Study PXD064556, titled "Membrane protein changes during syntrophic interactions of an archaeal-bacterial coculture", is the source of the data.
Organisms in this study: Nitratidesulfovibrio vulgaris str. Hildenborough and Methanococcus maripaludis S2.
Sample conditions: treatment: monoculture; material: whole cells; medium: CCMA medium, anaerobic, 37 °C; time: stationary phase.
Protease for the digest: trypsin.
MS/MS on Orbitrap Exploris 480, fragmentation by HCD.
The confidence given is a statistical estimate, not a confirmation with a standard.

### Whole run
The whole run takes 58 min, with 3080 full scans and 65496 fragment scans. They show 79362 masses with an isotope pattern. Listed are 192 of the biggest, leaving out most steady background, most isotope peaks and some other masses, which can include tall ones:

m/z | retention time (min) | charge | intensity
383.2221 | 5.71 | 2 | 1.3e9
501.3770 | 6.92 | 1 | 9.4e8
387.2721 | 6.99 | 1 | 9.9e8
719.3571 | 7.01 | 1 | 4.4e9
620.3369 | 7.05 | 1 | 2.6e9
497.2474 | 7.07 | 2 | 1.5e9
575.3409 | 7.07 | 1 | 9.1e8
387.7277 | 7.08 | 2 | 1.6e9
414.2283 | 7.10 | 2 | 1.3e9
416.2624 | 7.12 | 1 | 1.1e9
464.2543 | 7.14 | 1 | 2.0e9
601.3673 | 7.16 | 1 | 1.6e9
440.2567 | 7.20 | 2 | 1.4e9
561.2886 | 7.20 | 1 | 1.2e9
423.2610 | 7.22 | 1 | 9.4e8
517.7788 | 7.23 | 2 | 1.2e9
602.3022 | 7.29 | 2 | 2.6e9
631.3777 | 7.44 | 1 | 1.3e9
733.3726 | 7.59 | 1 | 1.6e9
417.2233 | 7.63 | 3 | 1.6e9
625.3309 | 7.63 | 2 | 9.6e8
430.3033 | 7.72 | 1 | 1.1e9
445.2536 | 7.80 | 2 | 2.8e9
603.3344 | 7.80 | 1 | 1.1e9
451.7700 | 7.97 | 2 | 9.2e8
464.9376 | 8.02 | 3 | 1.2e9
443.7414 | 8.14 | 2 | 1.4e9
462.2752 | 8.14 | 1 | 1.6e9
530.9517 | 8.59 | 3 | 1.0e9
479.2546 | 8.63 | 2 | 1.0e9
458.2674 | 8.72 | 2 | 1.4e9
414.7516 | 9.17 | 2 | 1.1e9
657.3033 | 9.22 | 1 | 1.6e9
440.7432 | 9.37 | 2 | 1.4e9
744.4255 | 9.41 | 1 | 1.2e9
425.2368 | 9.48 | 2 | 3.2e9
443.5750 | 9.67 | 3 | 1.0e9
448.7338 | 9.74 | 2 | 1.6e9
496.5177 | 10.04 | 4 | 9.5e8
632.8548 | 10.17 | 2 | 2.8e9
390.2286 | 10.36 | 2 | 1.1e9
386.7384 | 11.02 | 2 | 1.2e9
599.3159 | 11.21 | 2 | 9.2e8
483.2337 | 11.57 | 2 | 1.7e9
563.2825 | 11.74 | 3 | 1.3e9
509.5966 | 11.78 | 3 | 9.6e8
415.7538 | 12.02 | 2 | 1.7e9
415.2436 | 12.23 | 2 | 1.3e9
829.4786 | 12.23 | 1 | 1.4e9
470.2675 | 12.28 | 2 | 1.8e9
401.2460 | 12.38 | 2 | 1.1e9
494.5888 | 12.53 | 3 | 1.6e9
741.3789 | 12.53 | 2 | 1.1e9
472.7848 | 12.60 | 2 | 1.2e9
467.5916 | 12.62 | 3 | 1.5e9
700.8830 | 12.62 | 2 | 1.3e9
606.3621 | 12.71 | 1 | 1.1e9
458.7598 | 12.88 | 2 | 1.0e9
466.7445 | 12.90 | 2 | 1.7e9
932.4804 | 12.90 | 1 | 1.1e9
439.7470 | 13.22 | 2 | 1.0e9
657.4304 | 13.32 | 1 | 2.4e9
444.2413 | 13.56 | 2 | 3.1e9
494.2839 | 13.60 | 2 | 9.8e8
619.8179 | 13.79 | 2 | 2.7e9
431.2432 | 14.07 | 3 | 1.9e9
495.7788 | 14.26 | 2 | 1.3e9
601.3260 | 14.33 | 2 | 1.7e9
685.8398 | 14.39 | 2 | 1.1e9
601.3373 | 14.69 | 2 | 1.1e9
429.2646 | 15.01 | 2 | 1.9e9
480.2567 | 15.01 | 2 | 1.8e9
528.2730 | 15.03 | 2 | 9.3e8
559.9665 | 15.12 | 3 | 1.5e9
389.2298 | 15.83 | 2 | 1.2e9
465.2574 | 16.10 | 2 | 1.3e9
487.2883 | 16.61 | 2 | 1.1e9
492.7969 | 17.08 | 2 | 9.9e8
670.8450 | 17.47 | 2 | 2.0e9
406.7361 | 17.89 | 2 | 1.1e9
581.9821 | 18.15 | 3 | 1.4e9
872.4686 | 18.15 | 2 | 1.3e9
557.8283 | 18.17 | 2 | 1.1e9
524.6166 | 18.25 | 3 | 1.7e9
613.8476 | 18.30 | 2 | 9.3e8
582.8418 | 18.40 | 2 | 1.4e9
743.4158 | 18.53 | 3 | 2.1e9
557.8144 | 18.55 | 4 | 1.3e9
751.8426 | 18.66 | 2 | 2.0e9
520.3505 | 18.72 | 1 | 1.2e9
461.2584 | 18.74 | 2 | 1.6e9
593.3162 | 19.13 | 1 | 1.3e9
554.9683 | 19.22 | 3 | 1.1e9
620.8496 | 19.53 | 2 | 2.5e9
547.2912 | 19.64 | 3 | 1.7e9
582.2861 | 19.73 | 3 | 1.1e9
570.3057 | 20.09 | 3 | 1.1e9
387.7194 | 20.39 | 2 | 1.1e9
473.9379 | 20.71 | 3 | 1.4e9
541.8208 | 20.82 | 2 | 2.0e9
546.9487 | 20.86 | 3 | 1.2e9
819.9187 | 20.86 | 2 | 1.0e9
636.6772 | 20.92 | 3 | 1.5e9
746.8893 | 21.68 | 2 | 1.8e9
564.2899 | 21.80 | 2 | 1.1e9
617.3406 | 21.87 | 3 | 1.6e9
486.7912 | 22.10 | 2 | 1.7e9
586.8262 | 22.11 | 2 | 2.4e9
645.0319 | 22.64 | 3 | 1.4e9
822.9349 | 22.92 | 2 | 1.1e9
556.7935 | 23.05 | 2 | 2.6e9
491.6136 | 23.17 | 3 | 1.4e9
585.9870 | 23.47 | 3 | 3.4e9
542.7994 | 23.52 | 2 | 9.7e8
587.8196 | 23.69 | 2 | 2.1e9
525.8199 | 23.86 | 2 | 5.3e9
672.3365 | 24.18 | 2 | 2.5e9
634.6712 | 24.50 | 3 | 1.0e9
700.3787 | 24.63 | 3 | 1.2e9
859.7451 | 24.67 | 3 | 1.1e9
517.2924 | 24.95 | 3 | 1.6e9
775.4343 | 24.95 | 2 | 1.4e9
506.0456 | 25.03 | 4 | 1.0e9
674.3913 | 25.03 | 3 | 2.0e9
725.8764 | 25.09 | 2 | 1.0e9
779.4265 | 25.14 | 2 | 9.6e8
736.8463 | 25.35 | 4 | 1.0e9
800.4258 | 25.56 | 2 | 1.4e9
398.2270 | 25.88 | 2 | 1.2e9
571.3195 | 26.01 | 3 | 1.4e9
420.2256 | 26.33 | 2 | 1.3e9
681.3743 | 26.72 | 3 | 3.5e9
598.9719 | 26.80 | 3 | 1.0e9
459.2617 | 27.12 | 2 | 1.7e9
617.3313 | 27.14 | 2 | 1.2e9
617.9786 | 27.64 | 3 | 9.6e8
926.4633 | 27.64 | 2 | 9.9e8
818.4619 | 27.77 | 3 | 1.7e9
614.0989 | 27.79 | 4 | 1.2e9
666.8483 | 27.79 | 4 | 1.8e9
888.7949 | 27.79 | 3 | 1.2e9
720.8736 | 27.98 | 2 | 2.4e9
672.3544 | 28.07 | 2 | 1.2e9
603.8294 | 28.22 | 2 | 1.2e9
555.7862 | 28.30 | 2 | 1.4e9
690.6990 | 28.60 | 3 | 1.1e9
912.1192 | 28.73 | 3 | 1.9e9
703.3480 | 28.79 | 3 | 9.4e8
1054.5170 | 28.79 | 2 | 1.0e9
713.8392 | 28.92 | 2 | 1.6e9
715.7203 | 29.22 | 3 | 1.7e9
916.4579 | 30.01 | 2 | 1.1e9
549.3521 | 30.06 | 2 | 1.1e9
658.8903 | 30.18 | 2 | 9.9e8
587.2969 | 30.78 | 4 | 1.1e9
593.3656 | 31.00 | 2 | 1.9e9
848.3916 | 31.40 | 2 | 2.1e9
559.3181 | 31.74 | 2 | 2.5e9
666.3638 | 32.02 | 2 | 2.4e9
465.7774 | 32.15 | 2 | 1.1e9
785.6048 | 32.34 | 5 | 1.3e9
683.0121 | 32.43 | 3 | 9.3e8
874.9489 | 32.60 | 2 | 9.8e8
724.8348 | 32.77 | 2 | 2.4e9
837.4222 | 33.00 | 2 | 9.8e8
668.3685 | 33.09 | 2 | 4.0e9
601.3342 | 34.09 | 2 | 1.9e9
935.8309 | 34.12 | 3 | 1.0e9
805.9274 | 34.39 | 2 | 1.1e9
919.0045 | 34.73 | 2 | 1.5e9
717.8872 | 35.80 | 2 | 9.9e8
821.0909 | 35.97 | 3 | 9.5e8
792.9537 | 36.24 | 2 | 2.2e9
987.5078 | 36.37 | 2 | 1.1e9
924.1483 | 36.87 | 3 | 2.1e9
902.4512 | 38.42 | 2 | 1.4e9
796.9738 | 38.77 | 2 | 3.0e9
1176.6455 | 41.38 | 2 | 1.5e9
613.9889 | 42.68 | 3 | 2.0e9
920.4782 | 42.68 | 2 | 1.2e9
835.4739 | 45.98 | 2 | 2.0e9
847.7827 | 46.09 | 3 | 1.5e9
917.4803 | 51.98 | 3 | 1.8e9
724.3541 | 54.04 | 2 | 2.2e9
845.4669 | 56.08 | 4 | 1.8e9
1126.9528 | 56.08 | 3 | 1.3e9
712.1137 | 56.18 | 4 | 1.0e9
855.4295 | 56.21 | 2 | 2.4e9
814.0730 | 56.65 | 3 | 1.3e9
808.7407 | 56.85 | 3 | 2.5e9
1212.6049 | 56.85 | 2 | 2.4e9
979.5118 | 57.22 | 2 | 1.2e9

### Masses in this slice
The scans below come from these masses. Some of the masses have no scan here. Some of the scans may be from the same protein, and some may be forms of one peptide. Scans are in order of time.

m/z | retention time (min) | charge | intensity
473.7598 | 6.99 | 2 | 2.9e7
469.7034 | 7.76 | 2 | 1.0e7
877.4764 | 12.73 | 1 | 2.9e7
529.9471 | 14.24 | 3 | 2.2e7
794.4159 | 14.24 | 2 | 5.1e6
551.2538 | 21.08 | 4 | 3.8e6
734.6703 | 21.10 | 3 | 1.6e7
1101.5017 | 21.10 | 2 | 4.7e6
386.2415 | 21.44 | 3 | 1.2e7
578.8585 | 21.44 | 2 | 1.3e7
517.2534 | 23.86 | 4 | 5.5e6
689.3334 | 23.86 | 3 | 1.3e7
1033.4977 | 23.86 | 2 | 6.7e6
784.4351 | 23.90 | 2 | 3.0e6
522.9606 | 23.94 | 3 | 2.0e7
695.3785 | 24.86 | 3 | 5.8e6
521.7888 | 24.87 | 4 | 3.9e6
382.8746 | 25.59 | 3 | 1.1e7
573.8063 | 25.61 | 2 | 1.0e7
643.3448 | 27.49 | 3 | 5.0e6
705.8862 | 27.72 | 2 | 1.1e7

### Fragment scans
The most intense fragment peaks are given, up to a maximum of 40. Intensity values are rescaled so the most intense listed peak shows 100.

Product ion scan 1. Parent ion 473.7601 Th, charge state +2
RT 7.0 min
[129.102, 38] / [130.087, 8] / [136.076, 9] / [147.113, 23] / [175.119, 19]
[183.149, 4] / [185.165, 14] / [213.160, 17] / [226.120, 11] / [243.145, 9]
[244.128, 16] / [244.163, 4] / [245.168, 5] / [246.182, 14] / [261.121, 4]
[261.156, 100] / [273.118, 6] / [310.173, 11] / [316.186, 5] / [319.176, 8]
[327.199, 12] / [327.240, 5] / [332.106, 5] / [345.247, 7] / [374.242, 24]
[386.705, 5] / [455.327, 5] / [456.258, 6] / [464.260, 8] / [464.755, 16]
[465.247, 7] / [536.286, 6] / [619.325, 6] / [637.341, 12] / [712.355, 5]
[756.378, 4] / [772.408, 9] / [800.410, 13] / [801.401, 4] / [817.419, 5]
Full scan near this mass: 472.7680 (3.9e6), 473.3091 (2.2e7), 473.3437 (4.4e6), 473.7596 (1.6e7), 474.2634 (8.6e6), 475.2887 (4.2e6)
Assigned peaks:
m/z 147.113: y1
m/z 310.173: y2
m/z 536.286: b4
m/z 637.341: b5
m/z 319.176: b5²⁺
m/z 800.410: b6
m/z 129.102: y1-H2O
m/z 130.087: y1-NH3
m/z 619.325: b5-H2O
m/z 772.408: a6
m/z 464.755: prec-H2O²⁺
m/z 465.247: prec-NH3²⁺
m/z 136.076: imm. Y
Ranked matches:
  IRHETYK (0.15)
  LRHETYK (0.15)
  something unlisted (0.70)
These differ only by I and L, which have the same mass.

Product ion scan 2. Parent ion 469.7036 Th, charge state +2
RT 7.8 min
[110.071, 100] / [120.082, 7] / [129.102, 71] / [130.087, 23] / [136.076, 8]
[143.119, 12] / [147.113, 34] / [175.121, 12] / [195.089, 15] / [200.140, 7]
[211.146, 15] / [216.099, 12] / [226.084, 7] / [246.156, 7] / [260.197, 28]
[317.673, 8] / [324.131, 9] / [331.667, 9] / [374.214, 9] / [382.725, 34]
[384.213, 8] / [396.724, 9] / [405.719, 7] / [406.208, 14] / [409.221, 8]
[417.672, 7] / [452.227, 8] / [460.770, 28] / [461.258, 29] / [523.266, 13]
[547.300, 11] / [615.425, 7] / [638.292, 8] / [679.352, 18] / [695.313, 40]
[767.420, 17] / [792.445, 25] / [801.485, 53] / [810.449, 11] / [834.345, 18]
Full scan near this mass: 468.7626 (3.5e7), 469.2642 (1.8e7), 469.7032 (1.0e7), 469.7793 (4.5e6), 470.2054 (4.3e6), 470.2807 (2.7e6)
Assigned peaks:
m/z 175.121: y1
m/z 246.156: y2
m/z 409.221: y3
m/z 523.266: y4
m/z 638.292: y5
m/z 695.313: y6
m/z 226.084: b2-H2O
m/z 216.099: a2
m/z 136.076: imm. Y
Ranked matches:
  NEGDNYAR (0.98)

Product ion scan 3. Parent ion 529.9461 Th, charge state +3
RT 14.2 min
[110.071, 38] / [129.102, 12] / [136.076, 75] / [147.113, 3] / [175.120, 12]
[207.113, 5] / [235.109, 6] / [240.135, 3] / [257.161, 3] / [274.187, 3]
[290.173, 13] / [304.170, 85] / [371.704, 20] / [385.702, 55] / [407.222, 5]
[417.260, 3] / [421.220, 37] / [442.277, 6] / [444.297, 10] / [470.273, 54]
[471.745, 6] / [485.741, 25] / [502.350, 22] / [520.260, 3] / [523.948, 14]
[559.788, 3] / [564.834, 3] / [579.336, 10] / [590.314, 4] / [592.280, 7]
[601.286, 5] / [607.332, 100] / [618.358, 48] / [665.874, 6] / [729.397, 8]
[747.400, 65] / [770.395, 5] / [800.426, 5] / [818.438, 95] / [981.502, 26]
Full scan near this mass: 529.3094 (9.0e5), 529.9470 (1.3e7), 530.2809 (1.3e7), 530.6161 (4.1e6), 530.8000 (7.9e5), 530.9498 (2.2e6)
Assigned peaks:
m/z 175.120: y1
m/z 274.187: y2
m/z 444.297: y4
m/z 618.358: y6
m/z 747.400: y7
m/z 818.438: y8
m/z 981.502: y9
m/z 559.788: y10²⁺
m/z 470.273: b4
m/z 607.332: b5
m/z 304.170: b5²⁺
m/z 770.395: b6
m/z 385.702: b6²⁺
m/z 421.220: b7²⁺
m/z 485.741: b8²⁺
m/z 601.286: b11²⁺
m/z 257.161: y2-NH3
m/z 729.397: y7-H2O
m/z 800.426: y8-H2O
m/z 592.280: b11-H2O²⁺
m/z 442.277: a4
m/z 579.336: a5
m/z 523.948: prec-H2O³⁺
m/z 207.113: int. YA-CO
m/z 235.109: int. YA
m/z 110.071: imm. H
m/z 136.076: imm. Y
Ranked matches:
  RALEHYAESSGIVR (0.99)

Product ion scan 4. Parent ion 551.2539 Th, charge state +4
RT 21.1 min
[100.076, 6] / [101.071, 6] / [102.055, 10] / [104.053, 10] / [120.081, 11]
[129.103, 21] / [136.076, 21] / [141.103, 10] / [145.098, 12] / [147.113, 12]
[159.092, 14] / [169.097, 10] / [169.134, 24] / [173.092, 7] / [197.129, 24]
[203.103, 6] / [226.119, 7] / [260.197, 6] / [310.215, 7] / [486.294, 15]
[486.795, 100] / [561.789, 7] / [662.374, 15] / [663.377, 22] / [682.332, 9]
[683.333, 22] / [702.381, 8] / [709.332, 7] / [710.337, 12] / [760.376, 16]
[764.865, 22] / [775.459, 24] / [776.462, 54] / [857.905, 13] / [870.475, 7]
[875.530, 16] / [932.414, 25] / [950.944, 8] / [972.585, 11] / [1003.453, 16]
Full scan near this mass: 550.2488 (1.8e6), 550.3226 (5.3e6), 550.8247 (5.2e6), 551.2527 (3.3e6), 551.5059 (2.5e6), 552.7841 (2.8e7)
Assigned peaks:
m/z 147.113: y1
m/z 561.789: y9²⁺
m/z 683.333: y11²⁺
m/z 764.865: y12²⁺
m/z 857.905: y13²⁺
m/z 950.944: y15²⁺
m/z 173.092: b2
m/z 129.103: y1-H2O
m/z 145.098: a2
m/z 102.055: imm. E
m/z 136.076: imm. Y
m/z 159.092: imm. W
Ranked matches:
  ATEGEWYNEAHRGEVYYK (0.90)

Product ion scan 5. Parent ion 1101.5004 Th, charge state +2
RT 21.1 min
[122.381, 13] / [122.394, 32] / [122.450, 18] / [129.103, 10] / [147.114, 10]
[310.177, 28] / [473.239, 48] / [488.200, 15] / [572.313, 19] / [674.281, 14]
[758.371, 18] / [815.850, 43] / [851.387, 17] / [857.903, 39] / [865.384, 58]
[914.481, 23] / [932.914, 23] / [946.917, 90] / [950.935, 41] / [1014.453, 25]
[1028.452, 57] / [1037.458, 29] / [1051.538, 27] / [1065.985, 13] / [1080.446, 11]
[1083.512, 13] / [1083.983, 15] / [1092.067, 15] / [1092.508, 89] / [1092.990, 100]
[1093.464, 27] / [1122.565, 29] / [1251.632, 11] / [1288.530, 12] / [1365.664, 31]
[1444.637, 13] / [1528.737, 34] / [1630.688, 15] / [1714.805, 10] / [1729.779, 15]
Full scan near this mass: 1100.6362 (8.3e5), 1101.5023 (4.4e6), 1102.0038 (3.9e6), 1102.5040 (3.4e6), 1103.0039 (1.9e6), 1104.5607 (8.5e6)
Same neutral mass as scan 4, in a different charge state and at about the same time. The peaks in common include that scan's y1, y13²⁺ and y15²⁺.
Assigned peaks:
m/z 147.114: y1
m/z 310.177: y2
m/z 473.239: y3
m/z 572.313: y4
m/z 758.371: y6
m/z 914.481: y7
m/z 1051.538: y8
m/z 1122.565: y9
m/z 1251.632: y10
m/z 1365.664: y11
m/z 1528.737: y12
m/z 1714.805: y13
m/z 857.903: y13²⁺
m/z 950.935: y15²⁺
m/z 1065.985: y17²⁺
m/z 488.200: b5
m/z 674.281: b6
m/z 1080.446: b9
m/z 1288.530: b11
m/z 1444.637: b12
m/z 1630.688: b14
m/z 815.850: b14²⁺
m/z 1729.779: b15
m/z 865.384: b15²⁺
m/z 946.917: b16²⁺
m/z 1028.452: b17²⁺
m/z 129.103: y1-H2O
m/z 1092.508: prec-H2O²⁺
m/z 1092.990: prec-NH3²⁺
Ranked matches:
  ATEGEWYNEAHRGEVYYK (0.99)

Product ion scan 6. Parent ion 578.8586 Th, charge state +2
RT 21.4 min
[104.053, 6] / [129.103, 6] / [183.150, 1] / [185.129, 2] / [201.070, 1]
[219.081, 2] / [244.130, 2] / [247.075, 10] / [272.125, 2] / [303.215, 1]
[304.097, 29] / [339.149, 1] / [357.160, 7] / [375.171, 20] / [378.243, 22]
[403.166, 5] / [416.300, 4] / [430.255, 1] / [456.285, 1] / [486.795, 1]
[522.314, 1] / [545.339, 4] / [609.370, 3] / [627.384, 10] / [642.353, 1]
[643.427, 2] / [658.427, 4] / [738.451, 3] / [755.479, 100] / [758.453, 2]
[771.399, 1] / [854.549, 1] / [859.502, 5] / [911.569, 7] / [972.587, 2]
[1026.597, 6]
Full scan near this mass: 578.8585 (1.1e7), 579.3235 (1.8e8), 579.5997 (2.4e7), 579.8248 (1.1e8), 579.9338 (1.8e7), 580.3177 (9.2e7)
Assigned peaks:
m/z 303.215: y2
m/z 416.300: y3
m/z 643.427: y6
m/z 758.453: y7
m/z 859.502: y8
m/z 430.255: y8²⁺
m/z 972.587: y9
m/z 486.795: y9²⁺
m/z 522.314: y10²⁺
m/z 185.129: b2
m/z 1026.597: y10-NH3
Ranked matches:
  IAITDGGLIKR (0.90)
Probably mixed in: MDGVPIELRK, charge 2, m/z 579.32; its peaks: b2 247.075, b3 304.097, b4 403.166, y4 545.339, y5 658.427, y6 755.479, y7 854.549, y8 911.569

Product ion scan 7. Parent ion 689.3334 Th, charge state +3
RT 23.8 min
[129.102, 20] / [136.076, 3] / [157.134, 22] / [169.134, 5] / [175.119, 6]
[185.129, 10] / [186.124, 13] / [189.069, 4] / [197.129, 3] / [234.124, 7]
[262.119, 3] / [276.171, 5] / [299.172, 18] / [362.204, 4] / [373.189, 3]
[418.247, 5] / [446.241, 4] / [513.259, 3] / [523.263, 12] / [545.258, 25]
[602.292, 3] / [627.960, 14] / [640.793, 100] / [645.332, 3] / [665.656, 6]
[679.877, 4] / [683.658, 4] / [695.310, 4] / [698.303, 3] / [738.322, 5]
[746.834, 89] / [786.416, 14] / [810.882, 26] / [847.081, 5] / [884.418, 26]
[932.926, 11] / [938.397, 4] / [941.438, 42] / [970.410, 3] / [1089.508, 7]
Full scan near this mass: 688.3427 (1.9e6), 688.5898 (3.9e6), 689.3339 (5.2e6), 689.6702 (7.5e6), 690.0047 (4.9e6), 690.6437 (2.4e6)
Against scan 2, the neutral mass is about 1127.59 Da heavier. Recurring here: that scan's y1, y4 and y6.
Assigned peaks:
m/z 175.119: y1
m/z 523.263: y4
m/z 695.310: y6
m/z 938.397: y8
m/z 640.793: y10²⁺
m/z 698.303: y11²⁺
m/z 746.834: y12²⁺
m/z 810.882: y13²⁺
m/z 884.418: y14²⁺
m/z 941.438: y15²⁺
m/z 627.960: y15³⁺
m/z 665.656: y16³⁺
m/z 185.129: b2
m/z 299.172: b3
m/z 446.241: b4
m/z 786.416: b7
m/z 738.322: y12-NH3²⁺
m/z 932.926: y15-NH3²⁺
m/z 157.134: a2
m/z 418.247: a4
m/z 683.658: prec-NH3³⁺
m/z 234.124: int. NF-CO
m/z 262.119: int. NF
m/z 276.171: int. FK
m/z 136.076: imm. Y
Ranked matches:
  ALNFKPDWRNEGDNYAR (0.99)

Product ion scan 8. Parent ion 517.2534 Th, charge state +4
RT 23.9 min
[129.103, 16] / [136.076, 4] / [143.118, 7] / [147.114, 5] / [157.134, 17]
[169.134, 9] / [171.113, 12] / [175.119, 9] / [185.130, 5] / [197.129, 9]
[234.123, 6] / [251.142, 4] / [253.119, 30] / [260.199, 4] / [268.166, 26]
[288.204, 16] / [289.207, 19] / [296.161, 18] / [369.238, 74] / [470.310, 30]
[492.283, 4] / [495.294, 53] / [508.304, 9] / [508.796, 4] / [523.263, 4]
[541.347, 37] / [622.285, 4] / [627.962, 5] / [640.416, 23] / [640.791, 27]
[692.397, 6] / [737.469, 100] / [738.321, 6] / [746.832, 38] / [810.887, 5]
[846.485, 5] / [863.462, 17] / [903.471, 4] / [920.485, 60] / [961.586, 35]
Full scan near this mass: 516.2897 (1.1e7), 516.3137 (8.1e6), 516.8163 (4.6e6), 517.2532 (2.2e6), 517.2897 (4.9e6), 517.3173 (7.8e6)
The same neutral mass as scan 7, in a different charge state and at about the same time. Shared peaks include scan 7's b2, y1, y4, y10²⁺, y12²⁺, y13²⁺ and y15³⁺.
Assigned peaks:
m/z 175.119: y1
m/z 523.263: y4
m/z 640.791: y10²⁺
m/z 746.832: y12²⁺
m/z 810.887: y13²⁺
m/z 627.962: y15³⁺
m/z 185.130: b2
m/z 738.321: y12-NH3²⁺
m/z 157.134: a2
m/z 136.076: imm. Y
Ranked matches:
  ALNFKPDWRNEGDNYAR (0.90)

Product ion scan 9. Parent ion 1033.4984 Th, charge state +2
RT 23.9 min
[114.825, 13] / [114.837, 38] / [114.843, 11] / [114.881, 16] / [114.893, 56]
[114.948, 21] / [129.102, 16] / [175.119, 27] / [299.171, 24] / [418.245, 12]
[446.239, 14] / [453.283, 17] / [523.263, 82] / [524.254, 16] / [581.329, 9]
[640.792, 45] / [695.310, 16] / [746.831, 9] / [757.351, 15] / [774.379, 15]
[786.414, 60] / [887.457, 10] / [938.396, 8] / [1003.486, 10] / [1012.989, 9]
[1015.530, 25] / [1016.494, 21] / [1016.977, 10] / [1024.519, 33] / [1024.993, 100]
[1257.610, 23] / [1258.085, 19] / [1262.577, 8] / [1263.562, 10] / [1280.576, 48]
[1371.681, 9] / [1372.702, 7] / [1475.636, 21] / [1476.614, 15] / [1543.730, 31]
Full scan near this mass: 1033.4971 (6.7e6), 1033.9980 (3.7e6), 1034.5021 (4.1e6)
Same neutral mass as scan 8, in a different charge state and at about the same time. Shared peaks include scan 8's y1, y4, y10²⁺ and y12²⁺.
Assigned peaks:
m/z 175.119: y1
m/z 523.263: y4
m/z 695.310: y6
m/z 938.396: y8
m/z 1280.576: y10
m/z 640.792: y10²⁺
m/z 746.831: y12²⁺
m/z 299.171: b3
m/z 446.239: b4
m/z 786.414: b7
m/z 1371.681: b11
m/z 1543.730: b13
m/z 1262.577: y10-H2O
m/z 1475.636: y12-NH3
m/z 418.245: a4
Ranked matches:
  ALNFKPDWRNEGDNYAR (0.99)

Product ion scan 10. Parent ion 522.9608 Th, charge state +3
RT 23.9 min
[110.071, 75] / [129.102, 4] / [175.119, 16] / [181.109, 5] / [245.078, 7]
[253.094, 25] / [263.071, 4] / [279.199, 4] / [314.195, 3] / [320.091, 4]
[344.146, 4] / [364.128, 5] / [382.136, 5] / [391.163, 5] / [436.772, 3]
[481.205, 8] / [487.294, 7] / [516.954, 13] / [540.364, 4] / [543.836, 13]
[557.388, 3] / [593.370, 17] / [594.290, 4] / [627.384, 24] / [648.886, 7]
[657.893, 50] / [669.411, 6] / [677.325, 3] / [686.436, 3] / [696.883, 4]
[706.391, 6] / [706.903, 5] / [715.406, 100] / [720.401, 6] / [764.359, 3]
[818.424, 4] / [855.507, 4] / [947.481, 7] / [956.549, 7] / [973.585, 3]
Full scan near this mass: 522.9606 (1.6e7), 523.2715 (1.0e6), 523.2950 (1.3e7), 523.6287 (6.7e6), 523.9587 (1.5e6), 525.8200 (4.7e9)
Assigned peaks:
m/z 175.119: y1
m/z 557.388: y4
m/z 279.199: y4²⁺
m/z 686.436: y5
m/z 436.772: y7²⁺
m/z 973.585: y8
m/z 487.294: y8²⁺
m/z 543.836: y9²⁺
m/z 593.370: y10²⁺
m/z 657.893: y11²⁺
m/z 715.406: y12²⁺
m/z 253.094: b2
m/z 382.136: b3
m/z 481.205: b4
m/z 594.290: b5
m/z 696.883: b12²⁺
m/z 314.195: y2-NH3
m/z 540.364: y4-NH3
m/z 669.411: y5-NH3
m/z 855.507: y7-NH3
m/z 956.549: y8-NH3
m/z 648.886: y11-H2O²⁺
m/z 364.128: b3-H2O
m/z 677.325: b6-H2O
m/z 764.359: b7-H2O
m/z 516.954: prec-H2O³⁺
m/z 245.078: int. DE
m/z 344.146: int. DEV
m/z 110.071: imm. H
Ranked matches:
  HDEVLTSVELIRR (0.99)

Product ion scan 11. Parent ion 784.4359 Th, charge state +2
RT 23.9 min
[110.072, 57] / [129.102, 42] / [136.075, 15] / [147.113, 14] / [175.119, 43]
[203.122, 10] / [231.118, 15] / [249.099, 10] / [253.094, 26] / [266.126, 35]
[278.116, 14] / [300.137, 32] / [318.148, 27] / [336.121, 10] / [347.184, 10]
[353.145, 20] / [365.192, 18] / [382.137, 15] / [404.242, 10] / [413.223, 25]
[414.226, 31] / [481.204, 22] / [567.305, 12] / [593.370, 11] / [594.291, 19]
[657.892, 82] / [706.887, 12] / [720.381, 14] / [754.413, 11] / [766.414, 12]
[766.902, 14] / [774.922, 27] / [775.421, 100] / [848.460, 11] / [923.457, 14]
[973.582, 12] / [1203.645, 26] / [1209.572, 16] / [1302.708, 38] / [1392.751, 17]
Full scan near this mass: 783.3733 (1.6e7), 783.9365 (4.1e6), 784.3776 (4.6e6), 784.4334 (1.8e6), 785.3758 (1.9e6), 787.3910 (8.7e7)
Assigned peaks:
m/z 175.119: y1
m/z 973.582: y8
m/z 593.370: y10²⁺
m/z 657.892: y11²⁺
m/z 253.094: b2
m/z 382.137: b3
m/z 481.204: b4
m/z 594.291: b5
m/z 1392.751: b12
m/z 706.887: y12-NH3²⁺
m/z 775.421: prec-NH3²⁺
m/z 110.072: imm. H
Ranked matches:
  HDEVLTSVELIRR selected as M+1 (0.75)
  something unlisted (0.25)

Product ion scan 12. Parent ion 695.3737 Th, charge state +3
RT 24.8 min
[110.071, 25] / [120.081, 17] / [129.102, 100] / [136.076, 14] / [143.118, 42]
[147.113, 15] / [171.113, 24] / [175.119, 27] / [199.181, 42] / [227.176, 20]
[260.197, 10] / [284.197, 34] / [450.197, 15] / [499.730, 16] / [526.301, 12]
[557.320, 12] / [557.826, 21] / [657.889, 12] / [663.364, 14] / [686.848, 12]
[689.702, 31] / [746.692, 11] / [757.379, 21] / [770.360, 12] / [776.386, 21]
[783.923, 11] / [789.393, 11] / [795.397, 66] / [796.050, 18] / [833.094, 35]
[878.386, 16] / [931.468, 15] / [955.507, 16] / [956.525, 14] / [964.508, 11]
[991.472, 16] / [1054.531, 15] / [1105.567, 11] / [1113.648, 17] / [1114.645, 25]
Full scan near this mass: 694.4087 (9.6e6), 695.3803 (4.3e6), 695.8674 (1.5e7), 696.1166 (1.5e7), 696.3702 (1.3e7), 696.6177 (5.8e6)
Relative to scan 10, the neutral mass is about 517.24 Da heavier. Shared peaks include scan 10's y1 and y11²⁺. Moved by the same mass, divided by the ion's charge: that scan's b12²⁺ to 955.507 (b16²⁺ here).
Assigned peaks:
m/z 175.119: y1
m/z 657.889: y11²⁺
m/z 450.197: b7²⁺
m/z 499.730: b8²⁺
m/z 955.507: b16²⁺
m/z 689.702: prec-NH3³⁺
m/z 110.071: imm. H
Ranked matches:
  MMVRHDEVLTSVELIRR (0.90)

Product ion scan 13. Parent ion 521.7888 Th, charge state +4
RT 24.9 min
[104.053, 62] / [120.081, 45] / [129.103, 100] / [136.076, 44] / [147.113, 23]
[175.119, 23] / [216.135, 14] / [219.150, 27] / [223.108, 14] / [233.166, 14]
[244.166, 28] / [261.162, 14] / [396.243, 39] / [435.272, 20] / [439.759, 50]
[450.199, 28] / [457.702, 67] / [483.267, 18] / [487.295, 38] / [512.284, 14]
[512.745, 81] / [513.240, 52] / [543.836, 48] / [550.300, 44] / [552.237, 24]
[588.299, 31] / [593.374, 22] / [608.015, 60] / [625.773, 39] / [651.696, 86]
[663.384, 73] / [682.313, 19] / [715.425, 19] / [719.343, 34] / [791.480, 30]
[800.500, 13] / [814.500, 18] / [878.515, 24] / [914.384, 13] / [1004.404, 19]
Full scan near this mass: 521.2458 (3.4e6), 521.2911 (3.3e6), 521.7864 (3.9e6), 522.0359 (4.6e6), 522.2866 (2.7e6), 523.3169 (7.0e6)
Relative to scan 10, the neutral mass is about 517.27 Da heavier. The peaks in common include scan 10's y1, y8²⁺, y9²⁺ and y10²⁺.
Assigned peaks:
m/z 175.119: y1
m/z 487.295: y8²⁺
m/z 543.836: y9²⁺
m/z 593.374: y10²⁺
m/z 608.015: y15³⁺
m/z 651.696: y16³⁺
m/z 450.199: b7²⁺
m/z 104.053: imm. M
Ranked matches:
  MMVRHDEVLTSVELIRR (0.90)
Probably mixed in: YSKLDLFR, charge 2, m/z 521.29; its peaks: y3 435.272, y4 550.300, y5 663.384, y6 791.480, y7 878.515

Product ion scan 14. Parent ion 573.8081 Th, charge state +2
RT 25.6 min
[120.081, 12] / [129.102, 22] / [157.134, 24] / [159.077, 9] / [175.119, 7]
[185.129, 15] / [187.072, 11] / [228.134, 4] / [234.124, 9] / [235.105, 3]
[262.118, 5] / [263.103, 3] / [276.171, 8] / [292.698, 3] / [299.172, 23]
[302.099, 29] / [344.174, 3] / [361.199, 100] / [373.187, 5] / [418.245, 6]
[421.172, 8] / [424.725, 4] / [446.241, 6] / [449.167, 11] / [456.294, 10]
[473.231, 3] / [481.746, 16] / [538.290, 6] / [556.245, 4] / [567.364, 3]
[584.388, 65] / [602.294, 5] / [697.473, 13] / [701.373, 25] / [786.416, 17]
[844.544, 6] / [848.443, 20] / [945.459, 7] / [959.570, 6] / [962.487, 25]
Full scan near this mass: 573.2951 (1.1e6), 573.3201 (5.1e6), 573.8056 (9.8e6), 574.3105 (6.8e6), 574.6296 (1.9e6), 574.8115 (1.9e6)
Compared with scan 7, this peptide measures about 919.38 Da lighter. Recurring here: scan 7's b2, b3, b4, b7 and y1. Moved by the same mass, divided by the ion's charge: scan 7's y14²⁺ to 424.725 (y6²⁺ here), y15²⁺ to 481.746 (y7²⁺ here).
Assigned peaks:
m/z 175.119: y1
m/z 361.199: y2
m/z 701.373: y5
m/z 848.443: y6
m/z 424.725: y6²⁺
m/z 962.487: y7
m/z 481.746: y7²⁺
m/z 538.290: y8²⁺
m/z 185.129: b2
m/z 299.172: b3
m/z 446.241: b4
m/z 786.416: b7
m/z 344.174: y2-NH3
m/z 945.459: y7-NH3
m/z 473.231: y7-NH3²⁺
m/z 157.134: a2
m/z 418.245: a4
m/z 228.134: int. LN
m/z 234.124: int. NF-CO
m/z 262.118: int. NF
m/z 276.171: int. FK
m/z 120.081: imm. F
Ranked matches:
  ALNFKPDWR (0.99)

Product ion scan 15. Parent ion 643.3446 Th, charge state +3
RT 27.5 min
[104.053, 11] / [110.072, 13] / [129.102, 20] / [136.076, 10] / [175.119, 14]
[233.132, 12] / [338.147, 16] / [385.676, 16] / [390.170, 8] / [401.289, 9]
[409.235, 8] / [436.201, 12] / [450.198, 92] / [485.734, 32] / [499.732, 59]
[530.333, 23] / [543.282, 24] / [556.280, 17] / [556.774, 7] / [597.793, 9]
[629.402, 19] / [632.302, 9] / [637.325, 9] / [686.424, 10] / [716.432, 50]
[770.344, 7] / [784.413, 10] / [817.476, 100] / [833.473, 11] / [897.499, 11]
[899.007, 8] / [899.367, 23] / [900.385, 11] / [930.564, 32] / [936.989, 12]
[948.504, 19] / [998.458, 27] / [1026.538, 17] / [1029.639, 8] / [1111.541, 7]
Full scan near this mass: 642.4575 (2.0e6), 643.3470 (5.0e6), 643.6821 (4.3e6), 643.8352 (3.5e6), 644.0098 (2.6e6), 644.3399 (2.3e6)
Relative to scan 12, the neutral mass is about 156.09 Da lighter. Shared peaks include scan 12's b7²⁺, b8²⁺ and y1.
Assigned peaks:
m/z 175.119: y1
m/z 401.289: y3
m/z 530.333: y4
m/z 629.402: y5
m/z 716.432: y6
m/z 817.476: y7
m/z 930.564: y8
m/z 1029.639: y9
m/z 833.473: y14²⁺
m/z 770.344: b6
m/z 385.676: b6²⁺
m/z 450.198: b7²⁺
m/z 998.458: b8
m/z 499.732: b8²⁺
m/z 1111.541: b9
m/z 556.280: b9²⁺
m/z 597.793: b10-H2O²⁺
m/z 104.053: imm. M
m/z 110.072: imm. H
Ranked matches:
  MMVRHDEVLTSVELIR (0.99)
Probably mixed in: M[Oxidation]IELEVFPHR, charge 2, m/z 643.84; its peaks: b3 390.170, b5 632.302, y6 784.413, y7 897.499, y8 1026.538

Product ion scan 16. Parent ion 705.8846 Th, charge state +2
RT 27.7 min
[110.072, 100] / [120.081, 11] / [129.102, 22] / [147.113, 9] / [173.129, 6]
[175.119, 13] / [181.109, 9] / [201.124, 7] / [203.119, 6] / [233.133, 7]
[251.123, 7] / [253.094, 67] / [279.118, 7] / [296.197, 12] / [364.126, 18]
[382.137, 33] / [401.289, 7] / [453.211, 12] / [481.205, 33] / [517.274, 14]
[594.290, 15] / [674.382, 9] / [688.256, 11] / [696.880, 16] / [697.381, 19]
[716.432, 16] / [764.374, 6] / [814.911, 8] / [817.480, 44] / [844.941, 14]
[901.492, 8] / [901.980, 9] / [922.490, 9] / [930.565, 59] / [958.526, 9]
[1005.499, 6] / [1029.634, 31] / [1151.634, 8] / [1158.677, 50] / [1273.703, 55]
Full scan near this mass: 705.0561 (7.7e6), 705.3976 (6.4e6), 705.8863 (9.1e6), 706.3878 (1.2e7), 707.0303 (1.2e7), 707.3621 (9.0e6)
Compared with scan 10, the neutral mass is about 156.11 Da lighter. Recurring here: scan 10's b2, b3, b4, b5 and y1. Moved by the same mass: scan 10's y4 to 401.289 (y3 here), y8 to 817.480 (y7 here).
Assigned peaks:
m/z 175.119: y1
m/z 401.289: y3
m/z 716.432: y6
m/z 817.480: y7
m/z 930.565: y8
m/z 1029.634: y9
m/z 1158.677: y10
m/z 1273.703: y11
m/z 253.094: b2
m/z 382.137: b3
m/z 481.205: b4
m/z 594.290: b5
m/z 364.126: b3-H2O
m/z 453.211: a4
m/z 696.880: prec-H2O²⁺
m/z 110.072: imm. H
m/z 697.381: prec-H2O²⁺ M+1
Ranked matches:
  HDEVLTSVELIR (0.99)

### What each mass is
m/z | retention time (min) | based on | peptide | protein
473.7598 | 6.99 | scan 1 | IRHETYK (only a guess) | ehaO, if the peptide is right
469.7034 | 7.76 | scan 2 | NEGDNYAR | ehaO
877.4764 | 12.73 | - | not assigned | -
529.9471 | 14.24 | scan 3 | RALEHYAESSGIVR | ehaO
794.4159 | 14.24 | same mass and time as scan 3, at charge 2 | RALEHYAESSGIVR | ehaO
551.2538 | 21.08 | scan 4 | ATEGEWYNEAHRGEVYYK | ehaO
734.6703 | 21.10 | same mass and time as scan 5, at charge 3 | ATEGEWYNEAHRGEVYYK | ehaO
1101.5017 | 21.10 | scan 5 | ATEGEWYNEAHRGEVYYK | ehaO
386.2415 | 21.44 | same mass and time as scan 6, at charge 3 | IAITDGGLIKR | ehaO
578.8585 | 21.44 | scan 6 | IAITDGGLIKR | ehaO
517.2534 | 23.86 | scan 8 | ALNFKPDWRNEGDNYAR | ehaO
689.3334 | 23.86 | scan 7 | ALNFKPDWRNEGDNYAR | ehaO
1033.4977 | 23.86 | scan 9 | ALNFKPDWRNEGDNYAR | ehaO
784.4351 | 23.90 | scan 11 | HDEVLTSVELIRR selected as M+1 (uncertain) | ehaO, if the peptide is right
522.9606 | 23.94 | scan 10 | HDEVLTSVELIRR | ehaO
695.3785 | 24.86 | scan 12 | MMVRHDEVLTSVELIRR | ehaO
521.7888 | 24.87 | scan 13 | MMVRHDEVLTSVELIRR | ehaO
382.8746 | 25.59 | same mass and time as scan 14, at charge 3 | ALNFKPDWR | ehaO
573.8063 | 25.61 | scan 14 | ALNFKPDWR | ehaO
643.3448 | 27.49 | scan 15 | MMVRHDEVLTSVELIR | ehaO
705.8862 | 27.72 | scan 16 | HDEVLTSVELIR | ehaO

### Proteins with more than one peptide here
- Scans 2, 3, 4, 5, 6, 7, 8, 9, 10, 12, 13, 14, 15 and 16: 10 peptides of Energy conserving hydrogenase A large subunit (ehaO, Q6LX90). These scans cover residues 234-280 and 287-315 of its 375 residues. Scans 1 and 11 may belong here too.